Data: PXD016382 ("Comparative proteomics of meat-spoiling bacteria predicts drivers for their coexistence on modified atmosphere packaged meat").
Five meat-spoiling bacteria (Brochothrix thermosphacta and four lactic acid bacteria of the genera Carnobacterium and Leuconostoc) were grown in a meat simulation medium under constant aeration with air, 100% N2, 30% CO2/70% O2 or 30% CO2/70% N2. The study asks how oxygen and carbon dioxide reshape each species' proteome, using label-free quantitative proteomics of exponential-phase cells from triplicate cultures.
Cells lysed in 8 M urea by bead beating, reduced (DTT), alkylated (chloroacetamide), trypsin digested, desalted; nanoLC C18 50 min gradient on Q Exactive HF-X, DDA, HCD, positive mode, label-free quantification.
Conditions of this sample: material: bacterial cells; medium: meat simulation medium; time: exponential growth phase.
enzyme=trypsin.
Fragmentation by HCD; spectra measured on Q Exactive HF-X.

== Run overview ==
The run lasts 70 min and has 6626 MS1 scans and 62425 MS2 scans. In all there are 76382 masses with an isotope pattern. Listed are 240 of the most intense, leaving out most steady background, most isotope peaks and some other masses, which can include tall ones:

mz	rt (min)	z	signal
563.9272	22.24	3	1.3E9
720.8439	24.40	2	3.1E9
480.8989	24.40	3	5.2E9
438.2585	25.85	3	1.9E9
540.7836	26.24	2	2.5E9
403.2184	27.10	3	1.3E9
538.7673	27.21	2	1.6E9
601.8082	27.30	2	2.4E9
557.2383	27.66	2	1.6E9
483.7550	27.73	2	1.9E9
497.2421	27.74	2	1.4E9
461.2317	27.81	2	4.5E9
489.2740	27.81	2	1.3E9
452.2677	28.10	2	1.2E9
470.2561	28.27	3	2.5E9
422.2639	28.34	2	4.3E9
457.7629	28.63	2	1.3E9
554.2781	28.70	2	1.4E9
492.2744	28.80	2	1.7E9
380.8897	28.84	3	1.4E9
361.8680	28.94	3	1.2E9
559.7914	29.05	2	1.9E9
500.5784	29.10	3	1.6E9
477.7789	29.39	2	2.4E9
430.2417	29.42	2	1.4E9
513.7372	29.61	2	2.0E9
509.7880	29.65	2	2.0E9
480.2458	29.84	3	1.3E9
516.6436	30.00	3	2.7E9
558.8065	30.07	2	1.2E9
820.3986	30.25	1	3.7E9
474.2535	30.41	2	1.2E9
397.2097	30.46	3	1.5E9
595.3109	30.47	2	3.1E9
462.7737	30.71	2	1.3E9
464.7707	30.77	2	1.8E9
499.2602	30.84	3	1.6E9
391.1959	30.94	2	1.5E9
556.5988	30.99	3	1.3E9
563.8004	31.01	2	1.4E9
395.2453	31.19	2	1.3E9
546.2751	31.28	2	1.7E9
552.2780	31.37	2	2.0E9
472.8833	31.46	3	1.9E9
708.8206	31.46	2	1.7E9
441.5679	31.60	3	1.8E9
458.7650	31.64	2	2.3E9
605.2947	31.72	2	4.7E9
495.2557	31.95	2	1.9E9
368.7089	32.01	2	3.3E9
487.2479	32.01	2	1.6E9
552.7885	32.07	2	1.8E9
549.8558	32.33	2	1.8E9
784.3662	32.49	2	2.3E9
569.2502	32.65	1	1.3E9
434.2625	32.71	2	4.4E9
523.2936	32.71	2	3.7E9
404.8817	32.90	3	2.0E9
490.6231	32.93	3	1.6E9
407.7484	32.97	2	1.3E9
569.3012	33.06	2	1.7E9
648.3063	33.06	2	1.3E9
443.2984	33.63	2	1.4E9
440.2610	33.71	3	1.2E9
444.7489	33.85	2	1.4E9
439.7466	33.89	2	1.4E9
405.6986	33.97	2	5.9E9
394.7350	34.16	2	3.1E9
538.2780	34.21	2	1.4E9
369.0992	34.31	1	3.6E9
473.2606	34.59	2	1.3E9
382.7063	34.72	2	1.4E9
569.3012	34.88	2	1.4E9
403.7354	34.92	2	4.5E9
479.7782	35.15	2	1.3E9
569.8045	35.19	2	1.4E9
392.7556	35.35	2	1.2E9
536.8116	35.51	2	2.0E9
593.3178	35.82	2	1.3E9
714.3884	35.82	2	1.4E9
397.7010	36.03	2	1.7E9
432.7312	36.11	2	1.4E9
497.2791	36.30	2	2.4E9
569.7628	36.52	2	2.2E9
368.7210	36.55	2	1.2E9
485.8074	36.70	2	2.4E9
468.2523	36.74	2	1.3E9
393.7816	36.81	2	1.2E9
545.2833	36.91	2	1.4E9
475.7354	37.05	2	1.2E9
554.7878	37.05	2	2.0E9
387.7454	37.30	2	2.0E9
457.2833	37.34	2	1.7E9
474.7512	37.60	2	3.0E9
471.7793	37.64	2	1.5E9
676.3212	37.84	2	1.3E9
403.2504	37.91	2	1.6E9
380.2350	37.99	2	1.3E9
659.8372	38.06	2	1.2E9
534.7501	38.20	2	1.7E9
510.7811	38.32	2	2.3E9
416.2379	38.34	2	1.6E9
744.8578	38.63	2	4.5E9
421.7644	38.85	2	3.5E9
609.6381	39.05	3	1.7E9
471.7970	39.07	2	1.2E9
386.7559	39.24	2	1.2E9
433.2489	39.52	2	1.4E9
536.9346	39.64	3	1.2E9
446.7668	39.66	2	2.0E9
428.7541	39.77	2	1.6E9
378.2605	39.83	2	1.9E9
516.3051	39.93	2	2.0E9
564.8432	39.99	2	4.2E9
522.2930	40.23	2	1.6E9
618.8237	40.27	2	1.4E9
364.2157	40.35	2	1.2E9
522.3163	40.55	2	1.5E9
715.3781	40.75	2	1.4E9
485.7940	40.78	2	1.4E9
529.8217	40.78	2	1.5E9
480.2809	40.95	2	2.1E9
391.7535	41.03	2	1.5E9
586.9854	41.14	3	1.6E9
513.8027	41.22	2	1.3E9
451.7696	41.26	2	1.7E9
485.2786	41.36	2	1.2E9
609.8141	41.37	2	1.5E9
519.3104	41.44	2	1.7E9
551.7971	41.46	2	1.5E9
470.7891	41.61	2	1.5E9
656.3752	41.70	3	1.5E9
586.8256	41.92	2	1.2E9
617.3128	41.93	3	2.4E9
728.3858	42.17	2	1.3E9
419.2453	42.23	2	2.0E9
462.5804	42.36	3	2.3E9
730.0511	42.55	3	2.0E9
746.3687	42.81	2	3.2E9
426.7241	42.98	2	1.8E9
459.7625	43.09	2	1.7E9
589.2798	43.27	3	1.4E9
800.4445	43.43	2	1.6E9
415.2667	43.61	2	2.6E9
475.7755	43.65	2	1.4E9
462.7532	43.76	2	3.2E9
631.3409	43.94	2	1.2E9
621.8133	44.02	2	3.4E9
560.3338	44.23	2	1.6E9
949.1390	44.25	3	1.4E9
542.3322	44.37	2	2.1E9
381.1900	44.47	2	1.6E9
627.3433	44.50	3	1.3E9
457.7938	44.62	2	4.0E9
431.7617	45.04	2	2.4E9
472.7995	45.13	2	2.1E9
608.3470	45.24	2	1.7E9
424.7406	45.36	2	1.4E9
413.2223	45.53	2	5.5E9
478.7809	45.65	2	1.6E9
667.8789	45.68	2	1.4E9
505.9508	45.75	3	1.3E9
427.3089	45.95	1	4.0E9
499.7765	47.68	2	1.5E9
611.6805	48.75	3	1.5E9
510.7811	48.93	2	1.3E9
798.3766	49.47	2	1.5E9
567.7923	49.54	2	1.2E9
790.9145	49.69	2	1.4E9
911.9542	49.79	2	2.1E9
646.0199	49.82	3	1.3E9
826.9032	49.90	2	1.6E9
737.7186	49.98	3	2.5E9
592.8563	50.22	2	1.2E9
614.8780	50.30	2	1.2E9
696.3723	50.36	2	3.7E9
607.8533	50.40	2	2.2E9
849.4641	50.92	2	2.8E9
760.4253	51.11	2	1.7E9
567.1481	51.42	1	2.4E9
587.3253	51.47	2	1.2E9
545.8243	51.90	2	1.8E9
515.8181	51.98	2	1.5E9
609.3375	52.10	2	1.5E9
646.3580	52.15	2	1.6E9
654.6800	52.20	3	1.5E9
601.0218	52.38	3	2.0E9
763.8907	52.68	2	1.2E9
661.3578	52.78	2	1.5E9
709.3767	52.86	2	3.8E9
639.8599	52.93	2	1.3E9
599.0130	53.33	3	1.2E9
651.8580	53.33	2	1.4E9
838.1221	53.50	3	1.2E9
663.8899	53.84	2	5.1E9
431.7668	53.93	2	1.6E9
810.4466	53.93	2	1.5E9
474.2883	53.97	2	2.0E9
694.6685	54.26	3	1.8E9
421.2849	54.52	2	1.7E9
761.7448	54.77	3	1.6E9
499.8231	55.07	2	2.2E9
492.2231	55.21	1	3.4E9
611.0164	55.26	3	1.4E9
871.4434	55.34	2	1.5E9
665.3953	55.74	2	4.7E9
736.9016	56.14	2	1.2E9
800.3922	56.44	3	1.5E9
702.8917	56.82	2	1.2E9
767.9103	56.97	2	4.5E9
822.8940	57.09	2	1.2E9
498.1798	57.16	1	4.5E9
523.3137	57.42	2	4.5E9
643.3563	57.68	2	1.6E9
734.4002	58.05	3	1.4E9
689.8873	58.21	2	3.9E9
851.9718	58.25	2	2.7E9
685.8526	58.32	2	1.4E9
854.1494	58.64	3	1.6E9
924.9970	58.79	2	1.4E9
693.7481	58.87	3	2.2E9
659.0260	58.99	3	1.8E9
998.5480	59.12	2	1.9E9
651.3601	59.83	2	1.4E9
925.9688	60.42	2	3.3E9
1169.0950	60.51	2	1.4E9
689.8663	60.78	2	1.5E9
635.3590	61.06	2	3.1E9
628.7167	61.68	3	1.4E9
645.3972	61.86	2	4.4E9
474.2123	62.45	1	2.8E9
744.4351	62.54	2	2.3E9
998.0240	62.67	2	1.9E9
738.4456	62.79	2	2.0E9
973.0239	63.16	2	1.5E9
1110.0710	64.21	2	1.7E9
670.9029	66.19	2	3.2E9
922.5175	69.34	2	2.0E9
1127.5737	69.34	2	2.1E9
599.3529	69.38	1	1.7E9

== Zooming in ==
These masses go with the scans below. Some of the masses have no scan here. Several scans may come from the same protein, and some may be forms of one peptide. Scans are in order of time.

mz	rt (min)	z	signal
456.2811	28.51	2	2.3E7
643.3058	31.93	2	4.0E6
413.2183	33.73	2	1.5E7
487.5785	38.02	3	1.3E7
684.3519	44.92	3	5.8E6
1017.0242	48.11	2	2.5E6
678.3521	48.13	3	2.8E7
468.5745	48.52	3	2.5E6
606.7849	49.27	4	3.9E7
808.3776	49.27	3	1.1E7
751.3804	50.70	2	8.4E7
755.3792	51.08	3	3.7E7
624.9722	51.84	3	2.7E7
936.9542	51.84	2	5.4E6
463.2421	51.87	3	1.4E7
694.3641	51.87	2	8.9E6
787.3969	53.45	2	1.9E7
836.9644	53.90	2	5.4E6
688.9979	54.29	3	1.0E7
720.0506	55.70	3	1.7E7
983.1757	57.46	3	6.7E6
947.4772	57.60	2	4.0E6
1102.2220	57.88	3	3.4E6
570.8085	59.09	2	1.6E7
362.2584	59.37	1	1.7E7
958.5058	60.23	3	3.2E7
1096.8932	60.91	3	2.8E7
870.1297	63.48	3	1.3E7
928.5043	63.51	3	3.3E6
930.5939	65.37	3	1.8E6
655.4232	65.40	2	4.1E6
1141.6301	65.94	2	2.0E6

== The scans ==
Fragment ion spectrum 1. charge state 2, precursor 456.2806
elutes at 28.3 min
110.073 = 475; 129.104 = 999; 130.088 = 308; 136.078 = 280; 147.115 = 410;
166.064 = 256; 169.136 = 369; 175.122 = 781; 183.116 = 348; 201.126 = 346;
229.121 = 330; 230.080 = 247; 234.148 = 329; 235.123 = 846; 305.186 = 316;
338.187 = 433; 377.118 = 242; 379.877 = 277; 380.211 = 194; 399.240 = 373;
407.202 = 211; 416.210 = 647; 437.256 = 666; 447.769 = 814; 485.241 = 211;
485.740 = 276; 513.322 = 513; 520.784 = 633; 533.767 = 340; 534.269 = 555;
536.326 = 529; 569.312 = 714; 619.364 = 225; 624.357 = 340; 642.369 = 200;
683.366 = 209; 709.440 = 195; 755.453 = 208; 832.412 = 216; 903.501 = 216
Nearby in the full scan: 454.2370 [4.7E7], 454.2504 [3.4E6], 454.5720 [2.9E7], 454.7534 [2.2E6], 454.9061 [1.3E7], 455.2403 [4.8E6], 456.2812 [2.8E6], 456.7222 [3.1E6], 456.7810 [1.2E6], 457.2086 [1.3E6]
First choice: RIEPQIR
Estimated confidence: secure, 99%
Identified fragments:
175.12 y1
399.24 b3
447.77 p-NH3^2+
513.32 y4
624.36 b5
642.37 y5
755.45 y6
Probable co-eluting peptide: DNM[Oxidation]VVYR/2 at m/z 456.72, with b2 230.08, y2 338.19, b3 377.12, y3 437.26, y4 536.33, y5 683.37

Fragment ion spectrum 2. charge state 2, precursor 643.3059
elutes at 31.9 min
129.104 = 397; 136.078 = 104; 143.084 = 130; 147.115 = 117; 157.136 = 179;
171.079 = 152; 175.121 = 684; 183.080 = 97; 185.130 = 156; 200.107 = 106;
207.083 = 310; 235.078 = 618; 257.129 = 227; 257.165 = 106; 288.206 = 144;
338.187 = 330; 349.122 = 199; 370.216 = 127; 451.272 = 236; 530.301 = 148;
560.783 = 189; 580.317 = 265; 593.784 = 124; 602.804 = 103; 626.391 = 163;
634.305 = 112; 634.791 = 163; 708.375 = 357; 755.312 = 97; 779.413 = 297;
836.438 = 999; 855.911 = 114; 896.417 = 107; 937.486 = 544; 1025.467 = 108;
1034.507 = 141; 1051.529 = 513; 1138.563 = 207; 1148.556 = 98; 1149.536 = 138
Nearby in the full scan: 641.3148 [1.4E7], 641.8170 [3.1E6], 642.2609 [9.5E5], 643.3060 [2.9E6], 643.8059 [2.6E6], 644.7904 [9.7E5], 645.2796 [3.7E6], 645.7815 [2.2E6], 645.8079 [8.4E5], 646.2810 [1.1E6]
First choice: M[Oxidation]SNTGAQELYR
Estimated confidence: secure, 99%
Identified fragments:
136.08 Y immonium
171.08 b2-CH4SO
175.12 y1
200.11 AQ internal
207.08 a2
235.08 b2
257.13 GAQ internal
338.19 y2
349.12 b3
451.27 y3
560.78 y10-H2O^2+
580.32 y4
634.31 p-H2O^2+
634.79 p-NH3^2+
708.38 y5
779.41 y6
836.44 y7
937.49 y8
1034.51 y9-NH3
1051.53 y9
1138.56 y10

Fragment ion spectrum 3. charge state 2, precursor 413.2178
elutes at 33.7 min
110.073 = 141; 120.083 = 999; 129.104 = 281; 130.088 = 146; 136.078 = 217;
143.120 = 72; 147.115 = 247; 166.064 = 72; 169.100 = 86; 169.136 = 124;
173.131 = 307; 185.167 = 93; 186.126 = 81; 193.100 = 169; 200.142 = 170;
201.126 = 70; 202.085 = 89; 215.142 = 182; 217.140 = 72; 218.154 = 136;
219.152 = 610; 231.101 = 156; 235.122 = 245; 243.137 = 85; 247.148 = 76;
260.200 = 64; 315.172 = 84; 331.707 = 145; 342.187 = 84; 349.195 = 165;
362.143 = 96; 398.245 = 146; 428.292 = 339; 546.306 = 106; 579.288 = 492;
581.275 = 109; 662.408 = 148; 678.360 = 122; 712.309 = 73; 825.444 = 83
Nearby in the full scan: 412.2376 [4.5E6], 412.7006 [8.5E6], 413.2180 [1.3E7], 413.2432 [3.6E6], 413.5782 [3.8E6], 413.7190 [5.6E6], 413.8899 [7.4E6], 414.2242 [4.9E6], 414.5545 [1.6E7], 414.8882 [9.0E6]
First choice: FVTEMAK
Estimated confidence: secure, 99%
Identified fragments:
120.08 F immonium
129.10 y1-H2O
130.09 y1-NH3
147.12 y1
200.14 y2-H2O
201.13 y2-NH3
218.15 y2
219.15 a2
231.10 TE internal
247.15 b2
349.20 y3
362.14 TEM internal
579.29 y5
678.36 y6

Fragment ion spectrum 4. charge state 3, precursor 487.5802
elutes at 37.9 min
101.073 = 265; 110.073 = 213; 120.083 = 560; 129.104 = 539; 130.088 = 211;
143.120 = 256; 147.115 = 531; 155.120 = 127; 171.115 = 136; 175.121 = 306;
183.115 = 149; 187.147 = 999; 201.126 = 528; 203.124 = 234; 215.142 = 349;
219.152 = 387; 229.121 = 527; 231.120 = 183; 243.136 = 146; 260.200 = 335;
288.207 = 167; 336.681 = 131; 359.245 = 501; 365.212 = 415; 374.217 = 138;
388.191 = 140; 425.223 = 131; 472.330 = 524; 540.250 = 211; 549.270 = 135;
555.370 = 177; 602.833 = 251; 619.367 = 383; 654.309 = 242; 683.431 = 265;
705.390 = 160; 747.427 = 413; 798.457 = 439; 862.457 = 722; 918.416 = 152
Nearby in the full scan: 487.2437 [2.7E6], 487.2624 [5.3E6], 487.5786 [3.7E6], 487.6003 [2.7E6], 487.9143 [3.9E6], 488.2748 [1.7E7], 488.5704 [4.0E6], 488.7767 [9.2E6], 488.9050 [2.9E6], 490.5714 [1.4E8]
First choice: LSYHGETPWNQK as its M+1 isotope
Estimated confidence: outside chance, 35%
Identified fragments:
110.07 H immonium
130.09 y1-NH3
147.12 y1
183.12 b2-H2O
201.13 b2
336.68 y5^2+
540.25 b5-H2O

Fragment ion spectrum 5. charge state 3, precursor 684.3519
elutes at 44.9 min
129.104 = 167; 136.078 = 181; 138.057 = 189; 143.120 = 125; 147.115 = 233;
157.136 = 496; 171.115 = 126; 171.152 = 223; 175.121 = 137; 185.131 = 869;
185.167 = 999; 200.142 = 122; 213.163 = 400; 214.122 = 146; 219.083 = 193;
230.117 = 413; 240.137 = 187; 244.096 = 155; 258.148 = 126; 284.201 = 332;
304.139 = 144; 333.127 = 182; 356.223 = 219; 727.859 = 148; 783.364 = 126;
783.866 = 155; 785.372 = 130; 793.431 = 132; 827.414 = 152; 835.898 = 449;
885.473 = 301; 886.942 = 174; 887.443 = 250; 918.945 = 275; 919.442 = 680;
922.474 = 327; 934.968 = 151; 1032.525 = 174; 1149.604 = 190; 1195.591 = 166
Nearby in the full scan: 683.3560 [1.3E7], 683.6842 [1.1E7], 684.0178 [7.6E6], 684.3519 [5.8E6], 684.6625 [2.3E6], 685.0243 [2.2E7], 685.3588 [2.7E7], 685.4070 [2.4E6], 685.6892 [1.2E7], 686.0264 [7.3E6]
First choice: LVSAIDDAVM[Oxidation]HSGQAVYTR as its M+2 isotope
Estimated confidence: uncertain, 40%
Identified fragments:
136.08 Y immonium
175.12 y1
185.17 a2
213.16 b2
240.14 VSA-H2O internal
258.15 VSA internal
783.36 y14^2+
783.87 y14^2+ isotope
886.94 y17-CH4SO^2+
887.44 b17^2+
918.95 y17^2+
919.44 y17^2+ isotope

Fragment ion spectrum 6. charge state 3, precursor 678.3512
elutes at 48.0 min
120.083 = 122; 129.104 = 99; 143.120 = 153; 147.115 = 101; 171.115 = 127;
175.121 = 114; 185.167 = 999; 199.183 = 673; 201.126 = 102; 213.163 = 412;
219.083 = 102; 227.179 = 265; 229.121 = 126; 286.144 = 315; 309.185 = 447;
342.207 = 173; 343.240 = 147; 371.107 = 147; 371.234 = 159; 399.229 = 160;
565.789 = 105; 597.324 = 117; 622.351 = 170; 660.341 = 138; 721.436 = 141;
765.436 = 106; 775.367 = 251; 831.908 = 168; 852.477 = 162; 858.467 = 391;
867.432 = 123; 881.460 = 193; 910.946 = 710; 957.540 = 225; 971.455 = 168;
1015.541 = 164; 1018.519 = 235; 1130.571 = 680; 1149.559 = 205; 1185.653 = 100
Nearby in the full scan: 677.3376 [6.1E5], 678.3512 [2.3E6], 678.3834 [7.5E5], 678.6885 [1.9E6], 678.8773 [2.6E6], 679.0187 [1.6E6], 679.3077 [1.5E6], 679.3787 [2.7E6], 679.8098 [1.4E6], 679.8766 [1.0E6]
First choice: LVSAIDDAVMHSGQAVYTR
Estimated confidence: secure, 99%
Identified fragments:
175.12 y1
185.17 a2
213.16 b2
286.14 DAV internal
343.24 a4
371.23 b4
660.34 y12^2+
775.37 y14^2+
831.91 y15^2+
867.43 y16^2+
881.46 y8
910.95 y17^2+
1018.52 y9
1149.56 y10
Probable co-eluting peptide: IIDYMVAEFKK/2 at m/z 678.88, with y1 147.12, b2 227.18, b3 342.21, y6 721.44, y7 852.48, y8 1015.54, y9 1130.57

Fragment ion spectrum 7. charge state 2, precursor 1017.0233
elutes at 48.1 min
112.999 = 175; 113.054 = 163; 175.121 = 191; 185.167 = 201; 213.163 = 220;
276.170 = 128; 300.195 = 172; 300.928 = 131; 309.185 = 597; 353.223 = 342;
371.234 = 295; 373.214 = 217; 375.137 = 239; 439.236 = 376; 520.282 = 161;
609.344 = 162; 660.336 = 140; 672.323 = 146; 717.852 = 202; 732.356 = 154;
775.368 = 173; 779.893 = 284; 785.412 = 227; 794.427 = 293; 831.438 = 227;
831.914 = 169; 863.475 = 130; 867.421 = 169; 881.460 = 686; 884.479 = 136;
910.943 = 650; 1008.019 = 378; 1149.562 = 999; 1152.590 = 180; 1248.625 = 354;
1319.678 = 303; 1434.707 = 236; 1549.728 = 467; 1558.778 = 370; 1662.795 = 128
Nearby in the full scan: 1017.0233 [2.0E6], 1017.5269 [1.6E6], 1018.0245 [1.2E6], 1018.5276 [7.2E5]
The same neutral mass as scan 6, at another charge and at about the same time. The peaks in common include scan 6's y1, y8, y10, y12^2+, y14^2+, y15^2+, y16^2+ and y17^2+.
First choice: LVSAIDDAVMHSGQAVYTR
Estimated confidence: secure, 99%
Identified fragments:
175.12 y1
185.17 a2
213.16 b2
276.17 y2
300.20 b3
353.22 b4-H2O
371.23 b4
439.24 y3
609.34 y5
660.34 y12^2+
717.85 y13^2+
775.37 y14^2+
785.41 b8
794.43 y7
831.91 y15^2+
867.42 y16^2+
881.46 y8
884.48 b9
910.94 y17^2+
1008.02 p-H2O^2+
1149.56 y10
1152.59 b11
1248.63 y11
1319.68 y12
1434.71 y13
1549.73 y14
1662.80 y15

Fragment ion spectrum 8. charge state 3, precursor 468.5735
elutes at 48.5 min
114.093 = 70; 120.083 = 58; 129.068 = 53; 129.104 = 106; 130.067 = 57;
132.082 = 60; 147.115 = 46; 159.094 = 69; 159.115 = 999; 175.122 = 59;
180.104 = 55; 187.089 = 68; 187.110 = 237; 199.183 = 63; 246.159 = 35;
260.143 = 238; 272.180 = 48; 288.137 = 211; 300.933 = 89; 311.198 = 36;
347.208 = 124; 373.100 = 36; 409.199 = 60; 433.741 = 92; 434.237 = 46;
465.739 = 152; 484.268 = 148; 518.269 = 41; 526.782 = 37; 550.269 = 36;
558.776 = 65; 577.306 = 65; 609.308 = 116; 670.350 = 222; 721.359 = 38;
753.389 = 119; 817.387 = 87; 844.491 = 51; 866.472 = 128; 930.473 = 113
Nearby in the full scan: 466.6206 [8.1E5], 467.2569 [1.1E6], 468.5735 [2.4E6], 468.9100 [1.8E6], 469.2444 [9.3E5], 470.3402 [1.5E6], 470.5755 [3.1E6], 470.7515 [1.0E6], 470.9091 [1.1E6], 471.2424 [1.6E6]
First choice: SVTWLM[Oxidation]WHTAR
Estimated confidence: secure, 99%
Identified fragments:
159.09 W immonium
159.12 a2
175.12 y1
187.11 b2
246.16 y2
260.14 TW-CO internal
288.14 TW internal
347.21 y3
409.20 y6^2+
433.74 y7-CH4SO^2+
465.74 y7^2+
484.27 y4
526.78 y8-CH4SO^2+
550.27 y8-NH3^2+
558.78 y8^2+
577.31 y9-CH4SO^2+
609.31 y9^2+
670.35 y5
753.39 y6-CH4SO
817.39 y6
866.47 y7-CH4SO
930.47 y7

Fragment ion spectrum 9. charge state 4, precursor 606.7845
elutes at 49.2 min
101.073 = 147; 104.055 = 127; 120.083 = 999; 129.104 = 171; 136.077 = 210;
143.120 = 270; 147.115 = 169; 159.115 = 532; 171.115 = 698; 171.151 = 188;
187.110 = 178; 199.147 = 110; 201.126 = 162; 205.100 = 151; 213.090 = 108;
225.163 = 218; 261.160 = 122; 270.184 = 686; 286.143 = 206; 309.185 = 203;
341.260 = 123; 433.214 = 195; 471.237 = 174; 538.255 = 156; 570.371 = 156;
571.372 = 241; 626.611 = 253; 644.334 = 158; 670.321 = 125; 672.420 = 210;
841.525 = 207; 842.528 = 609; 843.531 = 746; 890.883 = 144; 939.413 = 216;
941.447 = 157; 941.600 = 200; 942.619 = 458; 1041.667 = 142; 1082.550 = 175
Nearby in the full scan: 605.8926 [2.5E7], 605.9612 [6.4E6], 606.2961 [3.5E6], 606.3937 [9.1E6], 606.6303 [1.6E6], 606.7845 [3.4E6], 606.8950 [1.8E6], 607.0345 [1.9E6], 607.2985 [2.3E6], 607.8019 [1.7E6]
First choice: FGLDLPN[Deamidated]DTEDWHHTPEEAAK as its M+1 isotope
Estimated confidence: uncertain, 40%
Identified fragments:
120.08 F immonium
129.10 y1-H2O
147.12 y1
201.13 y2-NH3
205.10 b2
286.14 GLD internal
433.21 b4
626.61 y16^3+
644.33 y6
890.88 y15^2+
939.41 y16^2+

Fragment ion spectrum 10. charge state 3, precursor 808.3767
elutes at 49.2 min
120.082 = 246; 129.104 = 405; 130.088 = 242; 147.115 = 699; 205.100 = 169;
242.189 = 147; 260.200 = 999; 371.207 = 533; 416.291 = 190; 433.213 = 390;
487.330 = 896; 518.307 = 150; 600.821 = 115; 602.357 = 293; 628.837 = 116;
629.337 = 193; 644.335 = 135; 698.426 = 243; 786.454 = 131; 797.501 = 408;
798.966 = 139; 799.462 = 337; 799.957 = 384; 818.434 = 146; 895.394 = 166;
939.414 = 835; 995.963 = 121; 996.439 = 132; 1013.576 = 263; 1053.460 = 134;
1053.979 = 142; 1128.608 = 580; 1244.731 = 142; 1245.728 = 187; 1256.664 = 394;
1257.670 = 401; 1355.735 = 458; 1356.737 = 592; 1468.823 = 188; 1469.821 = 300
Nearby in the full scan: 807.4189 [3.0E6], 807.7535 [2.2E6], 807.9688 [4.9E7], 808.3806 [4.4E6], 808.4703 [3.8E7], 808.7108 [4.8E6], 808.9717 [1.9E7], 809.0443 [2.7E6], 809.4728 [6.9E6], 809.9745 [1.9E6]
First choice: FGLDLPN[Deamidated]DTEDWHHTPEEAAK
Estimated confidence: favoured, 75%
Identified fragments:
120.08 F immonium
129.10 y1-H2O
130.09 y1-NH3
147.12 y1
205.10 b2
433.21 b4
644.34 y6
939.41 y16^2+
995.96 y17^2+
1053.46 y18^2+

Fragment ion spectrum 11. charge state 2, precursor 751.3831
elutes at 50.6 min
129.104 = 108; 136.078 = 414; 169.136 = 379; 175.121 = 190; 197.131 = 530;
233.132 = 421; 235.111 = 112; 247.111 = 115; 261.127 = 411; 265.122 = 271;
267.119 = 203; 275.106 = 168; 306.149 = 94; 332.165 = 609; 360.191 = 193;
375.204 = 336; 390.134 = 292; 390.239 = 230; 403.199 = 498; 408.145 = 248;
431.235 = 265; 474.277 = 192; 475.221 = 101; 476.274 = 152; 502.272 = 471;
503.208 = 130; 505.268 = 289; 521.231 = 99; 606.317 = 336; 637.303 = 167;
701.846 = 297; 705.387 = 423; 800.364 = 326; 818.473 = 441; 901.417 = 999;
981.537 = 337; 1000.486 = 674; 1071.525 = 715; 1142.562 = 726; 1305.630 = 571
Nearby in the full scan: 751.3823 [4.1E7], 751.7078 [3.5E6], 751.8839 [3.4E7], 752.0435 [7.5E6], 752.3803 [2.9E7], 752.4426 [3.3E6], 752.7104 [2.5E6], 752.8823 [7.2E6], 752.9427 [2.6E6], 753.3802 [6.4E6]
First choice: VPYAAVTYFDAER
Estimated confidence: secure, 99%
Identified fragments:
136.08 Y immonium
169.14 a2
175.12 y1
197.13 b2
233.13 PY-CO internal
235.11 YA internal
247.11 TY-H2O internal
261.13 PY internal
265.12 TY internal
306.15 YAA internal
332.17 PYA internal
375.20 y3
431.24 b4
474.28 a5
502.27 b5
637.30 y5
701.85 y12^2+
800.36 y6
901.42 y7
1000.49 y8
1071.53 y9
1142.56 y10
1305.63 y11

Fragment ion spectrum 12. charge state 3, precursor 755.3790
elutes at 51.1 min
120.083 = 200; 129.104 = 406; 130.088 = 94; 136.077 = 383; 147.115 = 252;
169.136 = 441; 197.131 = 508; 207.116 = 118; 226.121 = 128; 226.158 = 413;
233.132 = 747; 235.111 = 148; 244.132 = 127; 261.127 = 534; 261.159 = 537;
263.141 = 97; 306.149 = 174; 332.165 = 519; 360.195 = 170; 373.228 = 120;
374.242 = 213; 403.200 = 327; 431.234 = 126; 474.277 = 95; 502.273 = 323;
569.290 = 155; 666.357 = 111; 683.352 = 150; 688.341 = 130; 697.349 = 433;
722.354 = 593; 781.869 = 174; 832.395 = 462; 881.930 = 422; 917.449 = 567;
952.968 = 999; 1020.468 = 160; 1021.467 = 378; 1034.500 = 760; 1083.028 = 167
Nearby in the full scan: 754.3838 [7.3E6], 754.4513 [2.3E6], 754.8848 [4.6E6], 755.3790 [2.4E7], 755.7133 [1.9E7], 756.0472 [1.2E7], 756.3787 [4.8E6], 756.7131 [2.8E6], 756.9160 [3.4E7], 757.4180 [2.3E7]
Relative to scan 11, this peptide measures about 762.36 Da heavier. The peaks in common include that scan's b2, b4 and b5. Moved by the same mass, divided by the ion's charge: scan 11's y12^2+ to 1083.03 (y18^2+ here).
First choice: VPYAAVTYFDAERDYEINK
Estimated confidence: secure, 99%
Identified fragments:
120.08 F immonium
129.10 y1-H2O
130.09 y1-NH3
136.08 Y immonium
147.12 y1
169.14 a2
197.13 b2
207.12 YA-CO internal
233.13 PY-CO internal
235.11 YA internal
244.13 y2-NH3
261.13 PY internal
261.16 y2
306.15 YAA internal
332.17 PYA internal
360.20 b3
374.24 y3
403.20 PYAA internal
431.23 b4
474.28 a5
502.27 b5
569.29 y9^2+
666.36 y5
722.35 y18^3+
781.87 y12^2+
832.40 y13^2+
881.93 y14^2+
917.45 y15^2+
952.97 y16^2+
1034.50 y17^2+
1083.03 y18^2+

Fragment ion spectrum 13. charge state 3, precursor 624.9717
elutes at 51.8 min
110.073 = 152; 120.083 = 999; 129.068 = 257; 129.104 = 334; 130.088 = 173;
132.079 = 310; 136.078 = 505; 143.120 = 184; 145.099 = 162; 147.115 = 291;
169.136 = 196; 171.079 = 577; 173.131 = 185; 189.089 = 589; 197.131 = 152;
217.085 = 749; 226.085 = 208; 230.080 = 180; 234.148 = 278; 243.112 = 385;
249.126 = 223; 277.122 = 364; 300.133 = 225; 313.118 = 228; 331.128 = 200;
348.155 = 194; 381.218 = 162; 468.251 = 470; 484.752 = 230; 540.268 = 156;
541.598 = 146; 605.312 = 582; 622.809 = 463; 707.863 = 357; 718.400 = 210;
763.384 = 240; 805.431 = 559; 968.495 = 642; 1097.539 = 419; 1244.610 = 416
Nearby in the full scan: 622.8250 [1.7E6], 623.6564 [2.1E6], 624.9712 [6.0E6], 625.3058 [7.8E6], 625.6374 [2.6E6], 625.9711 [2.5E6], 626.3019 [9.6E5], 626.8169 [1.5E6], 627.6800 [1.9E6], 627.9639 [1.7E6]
First choice: TDNQGLFEYSLHSFSK
Estimated confidence: secure, 99%
Identified fragments:
110.07 H immonium
120.08 F immonium
129.10 y1-H2O
130.09 y1-NH3
136.08 Y immonium
147.12 y1
189.09 a2
217.09 b2
230.08 DN internal
234.15 y2
243.11 NQ internal
249.13 FE-CO internal
277.12 FE internal
300.13 NQG internal
313.12 b3-H2O
331.13 b3
381.22 y3
468.25 y4
484.75 y8^2+
540.27 y9-H2O^2+
605.31 y5
622.81 y10^2+
707.86 y12^2+
718.40 y6
763.38 y13-NH3^2+
805.43 y7
968.50 y8
1097.54 y9
1244.61 y10

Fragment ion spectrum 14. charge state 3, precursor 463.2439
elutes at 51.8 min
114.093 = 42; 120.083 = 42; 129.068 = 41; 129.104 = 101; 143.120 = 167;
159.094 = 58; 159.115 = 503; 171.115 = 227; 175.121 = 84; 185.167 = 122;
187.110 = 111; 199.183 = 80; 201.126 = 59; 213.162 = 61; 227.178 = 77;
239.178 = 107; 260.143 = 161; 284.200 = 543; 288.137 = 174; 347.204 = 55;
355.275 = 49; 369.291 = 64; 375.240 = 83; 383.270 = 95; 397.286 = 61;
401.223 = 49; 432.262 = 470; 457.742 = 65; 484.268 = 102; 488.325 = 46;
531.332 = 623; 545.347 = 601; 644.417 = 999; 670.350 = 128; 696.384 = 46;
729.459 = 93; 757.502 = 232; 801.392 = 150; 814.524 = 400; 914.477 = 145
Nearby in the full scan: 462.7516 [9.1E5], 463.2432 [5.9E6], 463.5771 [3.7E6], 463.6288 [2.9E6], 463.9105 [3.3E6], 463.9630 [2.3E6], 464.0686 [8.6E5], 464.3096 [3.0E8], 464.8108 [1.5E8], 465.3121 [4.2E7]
Relative to scan 8, this peptide measures about 15.99 Da lighter. Recurring here: scan 8's b2, y1, y3, y4 and y5. Moved by the same mass, divided by the ion's charge: that scan's y6 to 801.39, y7 to 914.48, y7^2+ to 457.74.
First choice: SVTWLMWHTAR
Estimated confidence: secure, 99%
Identified fragments:
159.09 W immonium
159.12 a2
175.12 y1
187.11 b2
347.20 y3
457.74 y7^2+
484.27 y4
670.35 y5
801.39 y6
914.48 y7

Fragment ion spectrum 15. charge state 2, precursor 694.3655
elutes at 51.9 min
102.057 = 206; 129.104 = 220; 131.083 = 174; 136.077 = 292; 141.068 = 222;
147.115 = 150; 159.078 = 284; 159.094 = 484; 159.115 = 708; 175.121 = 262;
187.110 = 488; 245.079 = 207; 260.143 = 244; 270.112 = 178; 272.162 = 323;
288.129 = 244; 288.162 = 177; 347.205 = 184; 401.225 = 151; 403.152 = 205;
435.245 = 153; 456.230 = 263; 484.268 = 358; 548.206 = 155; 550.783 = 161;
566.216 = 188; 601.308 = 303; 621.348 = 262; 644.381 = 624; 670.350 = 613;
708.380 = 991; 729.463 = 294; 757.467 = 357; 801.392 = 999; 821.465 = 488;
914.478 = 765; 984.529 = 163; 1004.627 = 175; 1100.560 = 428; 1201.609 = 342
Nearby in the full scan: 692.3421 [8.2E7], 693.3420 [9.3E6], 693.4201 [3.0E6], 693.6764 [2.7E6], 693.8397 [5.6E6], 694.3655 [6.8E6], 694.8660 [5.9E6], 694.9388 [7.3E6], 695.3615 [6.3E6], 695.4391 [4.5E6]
Same neutral mass as scan 14, at another charge and at about the same time. The peaks in common include that scan's b2, y1, y3, y4, y5, y6 and y7.
First choice: SVTWLMWHTAR
Estimated confidence: probable, 90%
Identified fragments:
159.09 W immonium
159.12 a2
175.12 y1
187.11 b2
288.16 b3
347.21 y3
401.23 TWL internal
456.23 b4-H2O
484.27 y4
550.78 y8^2+
601.31 y9^2+
670.35 y5
801.39 y6
914.48 y7
1100.56 y8
1201.61 y9
Probable co-eluting peptide: GTEDYISSVLM[Oxidation]R/2 at m/z 693.84, with b2 159.08, b4 403.15, y3 435.25, b5 566.22, y5 621.35, y6 708.38, y7 821.47, y8 984.53

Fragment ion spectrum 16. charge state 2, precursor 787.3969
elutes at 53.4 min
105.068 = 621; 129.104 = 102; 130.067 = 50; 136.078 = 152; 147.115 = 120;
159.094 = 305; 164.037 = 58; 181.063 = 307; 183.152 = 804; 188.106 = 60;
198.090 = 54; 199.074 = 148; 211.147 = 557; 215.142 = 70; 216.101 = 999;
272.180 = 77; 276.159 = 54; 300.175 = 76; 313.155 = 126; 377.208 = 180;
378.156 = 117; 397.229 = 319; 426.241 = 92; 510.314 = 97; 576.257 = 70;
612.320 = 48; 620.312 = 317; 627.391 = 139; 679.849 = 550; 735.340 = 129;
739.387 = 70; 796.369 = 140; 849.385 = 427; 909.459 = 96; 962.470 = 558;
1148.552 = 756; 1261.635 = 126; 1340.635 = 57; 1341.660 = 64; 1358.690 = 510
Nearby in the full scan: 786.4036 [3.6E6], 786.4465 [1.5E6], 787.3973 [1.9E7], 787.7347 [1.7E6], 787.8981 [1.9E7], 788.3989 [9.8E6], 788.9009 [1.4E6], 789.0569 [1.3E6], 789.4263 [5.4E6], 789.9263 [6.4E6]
First choice: SQPLWLNDGWTEK
Estimated confidence: secure, 99%
Identified fragments:
129.10 y1-H2O
147.12 y1
159.09 W immonium
183.15 PL-CO internal
188.11 a2
198.09 b2-H2O
199.07 b2-NH3
211.15 PL internal
216.10 b2
272.18 LW-CO internal
276.16 y2
300.18 LW internal
313.16 b3
377.21 y3
397.23 PLW internal
426.24 b4
510.31 PLWL internal
612.32 b5
620.31 y5
679.85 y11^2+
735.34 y6
739.39 PLWLND internal
849.39 y7
962.47 y8
1148.55 y9
1261.64 y10
1341.66 y11-NH3
1358.69 y11

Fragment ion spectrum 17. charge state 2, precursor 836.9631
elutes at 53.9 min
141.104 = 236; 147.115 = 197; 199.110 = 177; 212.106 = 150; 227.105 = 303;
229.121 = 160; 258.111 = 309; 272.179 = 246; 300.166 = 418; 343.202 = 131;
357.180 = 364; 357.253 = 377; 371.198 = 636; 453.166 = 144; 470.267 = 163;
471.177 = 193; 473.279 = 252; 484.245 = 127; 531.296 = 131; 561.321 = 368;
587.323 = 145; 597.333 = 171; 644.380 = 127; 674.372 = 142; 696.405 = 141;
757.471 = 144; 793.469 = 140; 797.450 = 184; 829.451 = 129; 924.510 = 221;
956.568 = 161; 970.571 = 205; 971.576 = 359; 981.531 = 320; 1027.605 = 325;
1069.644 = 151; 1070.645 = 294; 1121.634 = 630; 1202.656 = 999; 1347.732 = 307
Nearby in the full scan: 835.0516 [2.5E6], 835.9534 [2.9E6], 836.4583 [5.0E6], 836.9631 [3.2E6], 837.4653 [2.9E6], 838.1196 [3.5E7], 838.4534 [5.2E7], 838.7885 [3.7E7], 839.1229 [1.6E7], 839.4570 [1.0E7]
First choice: LDAAVPYLLENPQTK as its M+1 isotope
Estimated confidence: secure, 99%
Identified fragments:
147.12 y1
229.12 b2
258.11 DAA internal
343.20 a4
357.18 LEN internal
371.20 b4
470.27 b5
473.28 y4
587.32 y5
829.45 y7
1202.66 y10

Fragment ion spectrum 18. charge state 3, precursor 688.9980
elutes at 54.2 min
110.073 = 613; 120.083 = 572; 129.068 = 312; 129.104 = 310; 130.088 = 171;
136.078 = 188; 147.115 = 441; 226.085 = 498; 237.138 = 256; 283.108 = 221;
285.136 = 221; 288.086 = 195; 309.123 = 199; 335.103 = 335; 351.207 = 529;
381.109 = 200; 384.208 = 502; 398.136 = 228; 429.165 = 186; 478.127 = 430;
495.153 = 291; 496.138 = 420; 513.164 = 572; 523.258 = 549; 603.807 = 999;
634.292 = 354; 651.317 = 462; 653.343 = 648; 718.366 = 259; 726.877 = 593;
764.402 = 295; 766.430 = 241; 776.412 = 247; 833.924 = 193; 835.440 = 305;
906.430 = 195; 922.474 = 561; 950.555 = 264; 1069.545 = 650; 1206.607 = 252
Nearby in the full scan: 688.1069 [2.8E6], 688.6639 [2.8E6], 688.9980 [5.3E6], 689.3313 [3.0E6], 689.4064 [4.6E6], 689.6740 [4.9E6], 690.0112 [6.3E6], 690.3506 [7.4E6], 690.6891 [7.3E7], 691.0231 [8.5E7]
First choice: unassigned

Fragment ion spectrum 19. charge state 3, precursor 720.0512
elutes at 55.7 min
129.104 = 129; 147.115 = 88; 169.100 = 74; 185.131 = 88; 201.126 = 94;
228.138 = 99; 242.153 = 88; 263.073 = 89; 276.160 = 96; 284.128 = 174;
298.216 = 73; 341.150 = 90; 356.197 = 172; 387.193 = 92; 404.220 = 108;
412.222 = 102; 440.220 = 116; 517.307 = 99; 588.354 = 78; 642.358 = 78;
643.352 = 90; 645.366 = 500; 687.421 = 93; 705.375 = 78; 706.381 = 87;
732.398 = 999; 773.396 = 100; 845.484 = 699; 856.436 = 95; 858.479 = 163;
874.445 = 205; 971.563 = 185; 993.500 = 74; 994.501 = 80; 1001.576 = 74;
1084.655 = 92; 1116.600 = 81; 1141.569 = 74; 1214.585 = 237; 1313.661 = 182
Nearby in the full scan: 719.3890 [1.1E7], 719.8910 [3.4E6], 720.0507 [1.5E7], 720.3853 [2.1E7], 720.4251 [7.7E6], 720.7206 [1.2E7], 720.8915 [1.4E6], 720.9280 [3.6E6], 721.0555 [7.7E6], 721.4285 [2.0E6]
First choice: GKLDDLMTPADGVISGALQEK
Estimated confidence: secure, 99%
Identified fragments:
129.10 y1-H2O
147.12 y1
169.10 b2-NH3
185.13 AL internal
201.13 IS internal
242.15 LQ internal
276.16 y2
284.13 PAD internal
341.15 PADG internal
387.19 y3-NH3
404.22 y3
440.22 PADGV internal
517.31 y4
642.36 b6
645.37 y6
732.40 y7
773.40 b7
845.48 y8
856.44 b8-H2O
874.45 b8
1001.58 y10
1116.60 y11
1214.59 b12
1313.66 b13
Probable co-eluting peptide: LNQLLNEAVNLAK/2 at m/z 720.42, with b2 228.14, b3 356.20, y8 858.48, y9 971.56, y10 1084.66

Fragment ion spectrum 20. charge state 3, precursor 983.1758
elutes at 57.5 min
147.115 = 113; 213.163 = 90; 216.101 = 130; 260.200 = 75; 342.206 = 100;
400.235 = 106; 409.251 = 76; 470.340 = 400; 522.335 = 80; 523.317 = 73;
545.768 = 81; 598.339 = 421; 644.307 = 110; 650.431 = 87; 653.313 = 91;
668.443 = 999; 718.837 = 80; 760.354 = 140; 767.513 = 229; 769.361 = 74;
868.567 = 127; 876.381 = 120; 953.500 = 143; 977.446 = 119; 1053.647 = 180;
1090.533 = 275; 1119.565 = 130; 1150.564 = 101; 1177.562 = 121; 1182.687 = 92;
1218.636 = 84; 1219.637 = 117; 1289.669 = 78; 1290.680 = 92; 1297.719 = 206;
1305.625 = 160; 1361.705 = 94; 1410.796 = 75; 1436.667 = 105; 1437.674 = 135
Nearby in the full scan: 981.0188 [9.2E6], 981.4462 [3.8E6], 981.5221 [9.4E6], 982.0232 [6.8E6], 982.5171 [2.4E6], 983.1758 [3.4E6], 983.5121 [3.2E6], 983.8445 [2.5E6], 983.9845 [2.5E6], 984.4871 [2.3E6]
First choice: AQERFEDTLSQMTLDEANTVPTPLIK
Estimated confidence: secure, 99%
Identified fragments:
147.12 y1
216.10 SQ internal
260.20 y2
409.25 PTPL internal
470.34 y4
522.34 PTPLI internal
545.77 b9^2+
644.31 b11-H2O^2+
650.43 y6-H2O
653.31 b11^2+
668.44 y6
718.84 b12^2+
760.35 b13-H2O^2+
767.51 y7
769.36 b13^2+
868.57 y8
977.45 b8
1053.65 y10
1090.53 b9
1177.56 b10
1182.69 y11
1297.72 y12
1305.63 b11
1410.80 y13
1436.67 b12
1437.67 b12 isotope

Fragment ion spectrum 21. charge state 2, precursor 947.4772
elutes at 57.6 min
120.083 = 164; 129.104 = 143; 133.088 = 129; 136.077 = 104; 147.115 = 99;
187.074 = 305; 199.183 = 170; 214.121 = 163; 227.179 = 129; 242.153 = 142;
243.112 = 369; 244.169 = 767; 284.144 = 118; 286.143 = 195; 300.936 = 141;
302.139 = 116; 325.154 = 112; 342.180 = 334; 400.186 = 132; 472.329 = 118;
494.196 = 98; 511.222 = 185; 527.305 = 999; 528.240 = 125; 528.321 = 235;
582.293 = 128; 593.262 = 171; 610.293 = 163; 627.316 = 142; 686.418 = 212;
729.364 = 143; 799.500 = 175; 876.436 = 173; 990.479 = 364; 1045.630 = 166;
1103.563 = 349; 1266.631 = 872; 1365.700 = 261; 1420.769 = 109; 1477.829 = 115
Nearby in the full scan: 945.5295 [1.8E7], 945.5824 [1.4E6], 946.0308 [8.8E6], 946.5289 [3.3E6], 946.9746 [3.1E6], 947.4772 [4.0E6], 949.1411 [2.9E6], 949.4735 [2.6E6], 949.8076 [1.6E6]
First choice: GEVNQVYLNFSDPWPK as its M+1 isotope
Estimated confidence: secure, 99%
Identified fragments:
120.08 F immonium
129.10 y1-H2O
136.08 Y immonium
147.12 y1
187.07 b2
214.12 VN internal
243.11 NQ internal
244.17 y2
284.14 PW internal
286.14 b3
342.18 VNQ internal
400.19 b4
511.22 b5-NH3
527.31 y4
610.29 b6-NH3
627.32 b6
729.36 y6
876.44 y7
990.48 y8
1103.56 y9
1266.63 y10
1365.70 y11

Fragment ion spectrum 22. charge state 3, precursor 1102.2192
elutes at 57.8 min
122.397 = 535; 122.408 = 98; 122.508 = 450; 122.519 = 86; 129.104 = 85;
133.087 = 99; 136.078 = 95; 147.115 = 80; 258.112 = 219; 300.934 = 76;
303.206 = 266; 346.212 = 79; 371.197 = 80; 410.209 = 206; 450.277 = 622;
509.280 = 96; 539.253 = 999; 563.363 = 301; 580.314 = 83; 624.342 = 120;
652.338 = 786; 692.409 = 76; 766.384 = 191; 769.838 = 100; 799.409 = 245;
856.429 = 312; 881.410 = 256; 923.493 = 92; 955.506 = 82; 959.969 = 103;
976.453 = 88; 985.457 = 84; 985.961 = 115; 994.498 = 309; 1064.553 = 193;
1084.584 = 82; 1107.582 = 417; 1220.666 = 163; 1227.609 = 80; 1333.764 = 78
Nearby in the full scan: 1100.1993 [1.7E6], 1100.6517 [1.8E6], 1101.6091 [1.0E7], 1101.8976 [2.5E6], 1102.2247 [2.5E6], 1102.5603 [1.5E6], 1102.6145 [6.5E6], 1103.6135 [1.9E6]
First choice: ELLEHGNTGIGTM[Oxidation]DALDGELIIIDGEAYQAK as its M+2 isotope
Estimated confidence: probable, 85%
Identified fragments:
129.10 y1-H2O
136.08 Y immonium
147.12 y1
258.11 GEA internal
346.21 y3
509.28 y4
580.31 y5
766.38 y7
881.41 y8
976.45 b19-H2O^2+
985.46 b19^2+
985.96 b19^2+ isotope
994.50 y9
1064.55 b10
1107.58 y10
1220.67 y11
1333.76 y12

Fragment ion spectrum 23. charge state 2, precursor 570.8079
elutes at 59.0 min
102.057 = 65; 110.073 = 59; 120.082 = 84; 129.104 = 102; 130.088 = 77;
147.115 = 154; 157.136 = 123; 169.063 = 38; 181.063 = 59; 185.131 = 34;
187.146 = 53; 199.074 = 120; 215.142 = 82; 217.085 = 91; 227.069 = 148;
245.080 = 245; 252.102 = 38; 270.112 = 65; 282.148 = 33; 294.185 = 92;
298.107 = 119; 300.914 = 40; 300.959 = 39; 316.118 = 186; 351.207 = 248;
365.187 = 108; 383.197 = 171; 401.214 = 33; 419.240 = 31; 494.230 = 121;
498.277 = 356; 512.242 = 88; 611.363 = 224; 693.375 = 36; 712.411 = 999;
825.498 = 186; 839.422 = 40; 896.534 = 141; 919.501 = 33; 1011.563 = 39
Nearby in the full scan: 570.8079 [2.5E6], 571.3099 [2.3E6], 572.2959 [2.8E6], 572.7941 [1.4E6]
First choice: EDAITLFGFK
Estimated confidence: secure, 99%
Identified fragments:
102.06 a1
120.08 F immonium
129.10 y1-H2O
130.09 y1-NH3
147.12 y1
157.14 AI-CO internal
185.13 AI internal
187.15 IT-CO internal
215.14 IT internal
217.09 a2
227.07 b2-H2O
245.08 b2
294.19 y2
298.11 b3-H2O
316.12 b3
351.21 y3
498.28 y4
512.24 b5-H2O
611.36 y5
712.41 y6
825.50 y7
896.53 y8
1011.56 y9

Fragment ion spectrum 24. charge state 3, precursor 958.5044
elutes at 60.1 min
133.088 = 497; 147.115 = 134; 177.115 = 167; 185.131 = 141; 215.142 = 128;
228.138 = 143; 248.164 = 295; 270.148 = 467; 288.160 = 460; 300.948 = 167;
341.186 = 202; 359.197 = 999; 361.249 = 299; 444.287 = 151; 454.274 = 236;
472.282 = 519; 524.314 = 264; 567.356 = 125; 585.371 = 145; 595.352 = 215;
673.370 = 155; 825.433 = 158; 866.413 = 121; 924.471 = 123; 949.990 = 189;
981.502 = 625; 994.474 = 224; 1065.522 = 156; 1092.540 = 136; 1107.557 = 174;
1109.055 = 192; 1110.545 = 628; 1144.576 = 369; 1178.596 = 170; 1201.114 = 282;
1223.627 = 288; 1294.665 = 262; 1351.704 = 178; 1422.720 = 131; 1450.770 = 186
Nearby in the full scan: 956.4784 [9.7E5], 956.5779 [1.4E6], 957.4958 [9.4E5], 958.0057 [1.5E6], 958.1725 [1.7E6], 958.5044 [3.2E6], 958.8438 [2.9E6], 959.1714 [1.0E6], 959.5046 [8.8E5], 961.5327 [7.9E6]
First choice: SSLAILASDDHAGLVQAIEGDDVAYLTK as its M+1 isotope
Estimated confidence: secure, 99%
Identified fragments:
147.12 y1
185.13 LA internal
215.14 LT internal
228.14 VQ internal
248.16 y2
270.15 b3-H2O
288.16 b3
341.19 b4-H2O
359.20 b4
361.25 y3
444.29 a5
454.27 b5-H2O
472.28 b5
524.31 y4
567.36 b6-H2O
585.37 b6
595.35 y5
825.43 b17^2+
924.47 y8
981.50 y9
1065.52 y20^2+
1092.54 b11-H2O
1109.06 y21^2+
1110.55 b11
1144.58 y22^2+
1201.11 y23^2+
1223.63 y11
1294.67 y12
1351.70 b14
1422.72 y13
1450.77 b15

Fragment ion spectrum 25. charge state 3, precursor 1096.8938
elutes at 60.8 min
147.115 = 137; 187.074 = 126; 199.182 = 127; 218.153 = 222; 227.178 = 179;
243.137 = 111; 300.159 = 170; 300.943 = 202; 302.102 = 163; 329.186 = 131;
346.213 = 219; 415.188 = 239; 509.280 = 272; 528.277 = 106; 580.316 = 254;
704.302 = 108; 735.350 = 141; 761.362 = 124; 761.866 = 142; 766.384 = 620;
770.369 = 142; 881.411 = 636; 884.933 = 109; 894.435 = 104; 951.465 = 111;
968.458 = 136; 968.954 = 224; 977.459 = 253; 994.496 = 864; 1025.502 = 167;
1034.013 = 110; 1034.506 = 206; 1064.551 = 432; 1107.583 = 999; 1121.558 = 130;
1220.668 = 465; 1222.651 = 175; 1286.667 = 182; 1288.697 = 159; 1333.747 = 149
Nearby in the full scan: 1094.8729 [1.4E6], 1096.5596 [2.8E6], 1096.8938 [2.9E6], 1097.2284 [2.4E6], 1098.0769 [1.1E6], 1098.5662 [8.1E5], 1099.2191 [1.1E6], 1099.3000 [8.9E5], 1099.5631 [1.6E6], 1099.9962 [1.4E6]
First choice: ELLEHGNTGIGTMDALDGELIIIDGEAYQAK as its M+2 isotope
Estimated confidence: secure, 99%
Identified fragments:
147.12 y1
187.07 DA internal
199.18 LL-CO internal
218.15 y2
227.18 LL internal
243.14 b2
300.16 DAL internal
302.10 DGE internal
329.19 y3-NH3
346.21 y3
415.19 DALD internal
509.28 y4
580.32 y5
761.36 b15-H2O^2+
761.87 b15-H2O^2+ isotope
766.38 y7
770.37 b15^2+
881.41 y8
894.44 b8
951.47 b9
968.46 b19-H2O^2+
968.95 b19-NH3^2+
977.46 b19^2+
994.50 y9
1064.55 b10
1107.58 y10
1220.67 y11
1333.75 y12

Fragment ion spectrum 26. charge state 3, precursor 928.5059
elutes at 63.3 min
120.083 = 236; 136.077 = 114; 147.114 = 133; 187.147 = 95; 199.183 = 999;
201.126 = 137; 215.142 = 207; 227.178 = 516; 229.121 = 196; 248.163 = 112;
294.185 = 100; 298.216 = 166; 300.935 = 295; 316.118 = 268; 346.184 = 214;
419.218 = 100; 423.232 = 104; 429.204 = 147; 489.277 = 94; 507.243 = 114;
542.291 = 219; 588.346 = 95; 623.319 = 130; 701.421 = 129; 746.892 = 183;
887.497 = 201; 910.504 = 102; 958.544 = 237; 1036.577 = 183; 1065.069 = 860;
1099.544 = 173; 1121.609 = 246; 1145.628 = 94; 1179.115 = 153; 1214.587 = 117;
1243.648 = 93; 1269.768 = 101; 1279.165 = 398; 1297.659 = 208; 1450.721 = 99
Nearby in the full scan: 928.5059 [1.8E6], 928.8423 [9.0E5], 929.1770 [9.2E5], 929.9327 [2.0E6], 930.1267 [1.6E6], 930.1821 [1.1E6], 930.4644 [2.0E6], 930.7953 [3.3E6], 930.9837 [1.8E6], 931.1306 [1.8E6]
First choice: LIAEDLPNLQLLHVN[Deamidated]GGALSQYFEK
Estimated confidence: probable, 90%
Identified fragments:
120.08 F immonium
136.08 Y immonium
147.11 y1
199.18 a2
201.13 LS internal
227.18 b2
229.12 DL internal
298.22 b3
316.12 AED internal
423.23 y3
429.20 IAED internal
542.29 b5
1065.07 y19^2+
1099.54 y10
1121.61 y20^2+
1179.12 y21^2+
1214.59 y11
1243.65 y22^2+
1279.17 y23^2+
1450.72 y13

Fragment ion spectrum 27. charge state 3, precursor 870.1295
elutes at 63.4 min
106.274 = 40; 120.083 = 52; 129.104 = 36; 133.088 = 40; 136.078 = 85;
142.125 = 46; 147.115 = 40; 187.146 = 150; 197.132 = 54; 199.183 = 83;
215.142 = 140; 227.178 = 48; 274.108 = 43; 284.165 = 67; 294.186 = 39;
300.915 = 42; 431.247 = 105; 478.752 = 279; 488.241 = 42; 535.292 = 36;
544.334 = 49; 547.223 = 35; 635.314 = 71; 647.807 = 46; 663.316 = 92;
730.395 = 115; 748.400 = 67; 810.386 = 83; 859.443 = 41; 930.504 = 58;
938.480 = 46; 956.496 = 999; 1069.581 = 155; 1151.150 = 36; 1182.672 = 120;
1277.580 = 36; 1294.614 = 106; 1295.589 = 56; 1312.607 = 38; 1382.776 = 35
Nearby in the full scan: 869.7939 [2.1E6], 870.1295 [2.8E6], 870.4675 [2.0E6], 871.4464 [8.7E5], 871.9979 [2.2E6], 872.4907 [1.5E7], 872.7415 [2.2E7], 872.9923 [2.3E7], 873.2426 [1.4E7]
First choice: LTSADFIANYESILIPEGEIHFK as its M+1 isotope
Estimated confidence: secure, 99%
Identified fragments:
120.08 F immonium
129.10 y1-H2O
136.08 Y immonium
147.12 y1
187.15 a2
197.13 b2-H2O
199.18 IL-CO internal
215.14 b2
227.18 IL internal
274.11 SAD internal
284.17 b3-H2O
294.19 y2
431.25 y3
478.75 y8^2+
488.24 b5
535.29 y9^2+
544.33 y4
635.31 b6
663.32 PEGEIH internal
730.40 y6
748.40 b7
859.44 y7
930.50 y16^2+
938.48 y8-H2O
956.50 y8
1069.58 y9
1182.67 y10
1294.61 b12-H2O
1295.59 b12-NH3
1312.61 b12
1382.78 y12

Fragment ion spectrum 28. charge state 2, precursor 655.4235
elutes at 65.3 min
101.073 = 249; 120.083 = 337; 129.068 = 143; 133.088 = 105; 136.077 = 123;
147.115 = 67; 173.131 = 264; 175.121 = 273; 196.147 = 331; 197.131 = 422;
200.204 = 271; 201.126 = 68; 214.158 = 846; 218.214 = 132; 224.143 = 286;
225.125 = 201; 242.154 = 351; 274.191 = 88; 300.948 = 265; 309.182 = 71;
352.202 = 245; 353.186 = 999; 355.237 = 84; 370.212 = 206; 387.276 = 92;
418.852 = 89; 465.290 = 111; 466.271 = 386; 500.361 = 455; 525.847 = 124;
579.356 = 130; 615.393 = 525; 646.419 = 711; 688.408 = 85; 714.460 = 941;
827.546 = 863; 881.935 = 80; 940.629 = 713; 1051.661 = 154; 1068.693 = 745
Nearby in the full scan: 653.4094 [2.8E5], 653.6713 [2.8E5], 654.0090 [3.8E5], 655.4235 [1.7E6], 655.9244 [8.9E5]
First choice: QIQLLVDILVR
Estimated confidence: secure, 99%
Identified fragments:
101.07 a1
175.12 y1
214.16 a2
224.14 b2-H2O
225.13 b2-NH3
242.15 b2
274.19 y2
352.20 b3-H2O
353.19 b3-NH3
355.24 IQL internal
370.21 b3
387.28 y3
465.29 b4-H2O
466.27 b4-NH3
500.36 y4
525.85 y9-H2O^2+
579.36 b5-NH3
615.39 y5
646.42 p-H2O^2+
714.46 y6
827.55 y7
940.63 y8
1051.66 y9-NH3
1068.69 y9

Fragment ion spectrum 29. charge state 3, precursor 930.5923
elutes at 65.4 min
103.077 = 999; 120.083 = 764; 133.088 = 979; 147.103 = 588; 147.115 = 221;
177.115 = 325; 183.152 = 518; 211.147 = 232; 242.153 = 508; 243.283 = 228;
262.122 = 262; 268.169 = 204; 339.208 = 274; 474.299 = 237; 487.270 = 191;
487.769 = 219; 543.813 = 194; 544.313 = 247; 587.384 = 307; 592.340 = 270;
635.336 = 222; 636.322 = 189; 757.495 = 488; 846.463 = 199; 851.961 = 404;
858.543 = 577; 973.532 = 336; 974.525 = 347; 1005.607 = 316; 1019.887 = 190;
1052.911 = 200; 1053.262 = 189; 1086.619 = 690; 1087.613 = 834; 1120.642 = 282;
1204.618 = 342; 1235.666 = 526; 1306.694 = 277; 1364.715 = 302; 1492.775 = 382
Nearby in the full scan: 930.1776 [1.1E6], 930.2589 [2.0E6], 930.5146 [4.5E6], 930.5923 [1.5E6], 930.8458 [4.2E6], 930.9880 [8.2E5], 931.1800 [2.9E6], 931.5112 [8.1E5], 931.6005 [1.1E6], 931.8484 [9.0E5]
First choice: no peptide assigned

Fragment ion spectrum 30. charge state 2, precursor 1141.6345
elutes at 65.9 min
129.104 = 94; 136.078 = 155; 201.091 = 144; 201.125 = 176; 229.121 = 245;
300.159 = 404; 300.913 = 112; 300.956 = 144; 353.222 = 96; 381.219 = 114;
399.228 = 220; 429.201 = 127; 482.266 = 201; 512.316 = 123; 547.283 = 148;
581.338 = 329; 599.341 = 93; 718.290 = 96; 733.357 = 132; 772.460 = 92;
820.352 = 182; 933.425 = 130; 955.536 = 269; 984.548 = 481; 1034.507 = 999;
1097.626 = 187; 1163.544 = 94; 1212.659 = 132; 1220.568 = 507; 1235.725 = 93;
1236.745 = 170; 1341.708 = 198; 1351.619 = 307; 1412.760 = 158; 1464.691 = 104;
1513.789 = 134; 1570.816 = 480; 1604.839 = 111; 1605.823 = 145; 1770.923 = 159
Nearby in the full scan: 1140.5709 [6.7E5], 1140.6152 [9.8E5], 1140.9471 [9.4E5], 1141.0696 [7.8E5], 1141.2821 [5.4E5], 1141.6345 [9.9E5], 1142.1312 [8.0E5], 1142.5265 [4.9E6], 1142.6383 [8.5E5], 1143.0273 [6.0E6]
First choice: EVAVLSIGTAEDIPDLLEIER
Estimated confidence: probable, 90%
Identified fragments:
201.09 AE internal
201.13 a2
229.12 b2
300.16 b3
381.22 b4-H2O
399.23 b4
429.20 AEDI internal
512.32 b5
581.34 b6-H2O
599.34 b6
772.46 y6
984.55 y8
1097.63 y9
1212.66 y10
1341.71 y11
1412.76 y12
1513.79 y13
1570.82 y14
1770.92 y16

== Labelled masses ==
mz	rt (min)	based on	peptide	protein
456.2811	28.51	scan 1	RIEPQIR	ruvA
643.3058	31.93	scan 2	M[Oxidation]SNTGAQELYR	rimI
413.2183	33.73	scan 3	FVTEMAK	trmB
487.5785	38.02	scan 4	LSYHGETPWNQK as its M+1 isotope (only a guess)	rimI, if the peptide is right
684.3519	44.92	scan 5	LVSAIDDAVM[Oxidation]HSGQAVYTR as its M+2 isotope (only a guess)	DUF664 domain-containing protein (A0AAW9K374), if the peptide is right
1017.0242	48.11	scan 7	LVSAIDDAVMHSGQAVYTR	DUF664 domain-containing protein (A0AAW9K374)
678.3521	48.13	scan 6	LVSAIDDAVMHSGQAVYTR	DUF664 domain-containing protein (A0AAW9K374)
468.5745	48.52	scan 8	SVTWLM[Oxidation]WHTAR	DUF664 domain-containing protein (A0AAW9K374)
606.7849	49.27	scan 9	FGLDLPN[Deamidated]DTEDWHHTPEEAAK as its M+1 isotope (only a guess)	DUF664 domain-containing protein (A0AAW9K374), if the peptide is right
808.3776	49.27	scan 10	FGLDLPN[Deamidated]DTEDWHHTPEEAAK (uncertain)	DUF664 domain-containing protein (A0AAW9K374), if the peptide is right
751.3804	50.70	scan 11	VPYAAVTYFDAER	budA
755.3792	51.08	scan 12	VPYAAVTYFDAERDYEINK	budA
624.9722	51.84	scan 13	TDNQGLFEYSLHSFSK	trmB
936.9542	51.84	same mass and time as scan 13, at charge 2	TDNQGLFEYSLHSFSK	trmB
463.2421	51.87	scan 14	SVTWLMWHTAR	DUF664 domain-containing protein (A0AAW9K374)
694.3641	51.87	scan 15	SVTWLMWHTAR	DUF664 domain-containing protein (A0AAW9K374)
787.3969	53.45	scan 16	SQPLWLNDGWTEK	DUF664 domain-containing protein (A0AAW9K374)
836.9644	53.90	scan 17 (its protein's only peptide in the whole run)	LDAAVPYLLENPQTK as its M+1 isotope	YdcF family protein (A0AAW9K3K0) (rests on one peptide)
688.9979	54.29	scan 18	unlabelled	-
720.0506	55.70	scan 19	GKLDDLMTPADGVISGALQEK	ruvA
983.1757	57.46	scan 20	AQERFEDTLSQMTLDEANTVPTPLIK	DUF664 domain-containing protein (A0AAW9K374)
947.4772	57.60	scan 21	GEVNQVYLNFSDPWPK as its M+1 isotope	trmB
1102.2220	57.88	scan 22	ELLEHGNTGIGTM[Oxidation]DALDGELIIIDGEAYQAK as its M+2 isotope	budA
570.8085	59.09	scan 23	EDAITLFGFK	ruvA
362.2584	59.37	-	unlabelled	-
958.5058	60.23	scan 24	SSLAILASDDHAGLVQAIEGDDVAYLTK as its M+1 isotope	ruvA
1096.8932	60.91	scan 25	ELLEHGNTGIGTMDALDGELIIIDGEAYQAK as its M+2 isotope	budA
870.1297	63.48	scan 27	LTSADFIANYESILIPEGEIHFK as its M+1 isotope	trmB
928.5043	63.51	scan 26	LIAEDLPNLQLLHVN[Deamidated]GGALSQYFEK	trmB
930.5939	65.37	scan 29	unlabelled	-
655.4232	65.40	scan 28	QIQLLVDILVR	DUF664 domain-containing protein (A0AAW9K374)
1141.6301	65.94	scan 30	EVAVLSIGTAEDIPDLLEIER	rimI

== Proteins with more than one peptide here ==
- Scans 1, 19, 23 and 24: 4 peptides of Holliday junction branch migration complex subunit RuvA (ruvA, A0AAW9JRP3). These scans cover residues 54-63, 84-111, 129-149 and 178-184 of its 206 residues.
- Scans 2 and 30: 2 peptides of Ribosomal protein S18-alanine N-acetyltransferase (rimI, A0AAW9K952). These scans cover residues 45-65 and 155-165 of its 201 residues. Scan 4 may belong here too.
- Scans 3, 13, 21, 26 and 27: 5 peptides of tRNA (guanine-N(7)-)-methyltransferase (trmB, A0AAW9JZK3). These scans cover residues 52-58, 82-122 and 130-168 of its 214 residues.
- Scans 6, 7, 8, 14, 15, 16, 20 and 28: 5 peptides of DUF664 domain-containing protein (RAK27_10970, A0AAW9K374). These scans cover residues 3-50, 62-74 and 145-163 of its 169 residues. Scans 5, 9 and 10 may belong here too.
- Scans 11, 12, 22 and 25: 3 peptides of Alpha-acetolactate decarboxylase (budA, A0AAW9K7G4). These scans cover residues 29-59 and 73-91 of its 238 residues.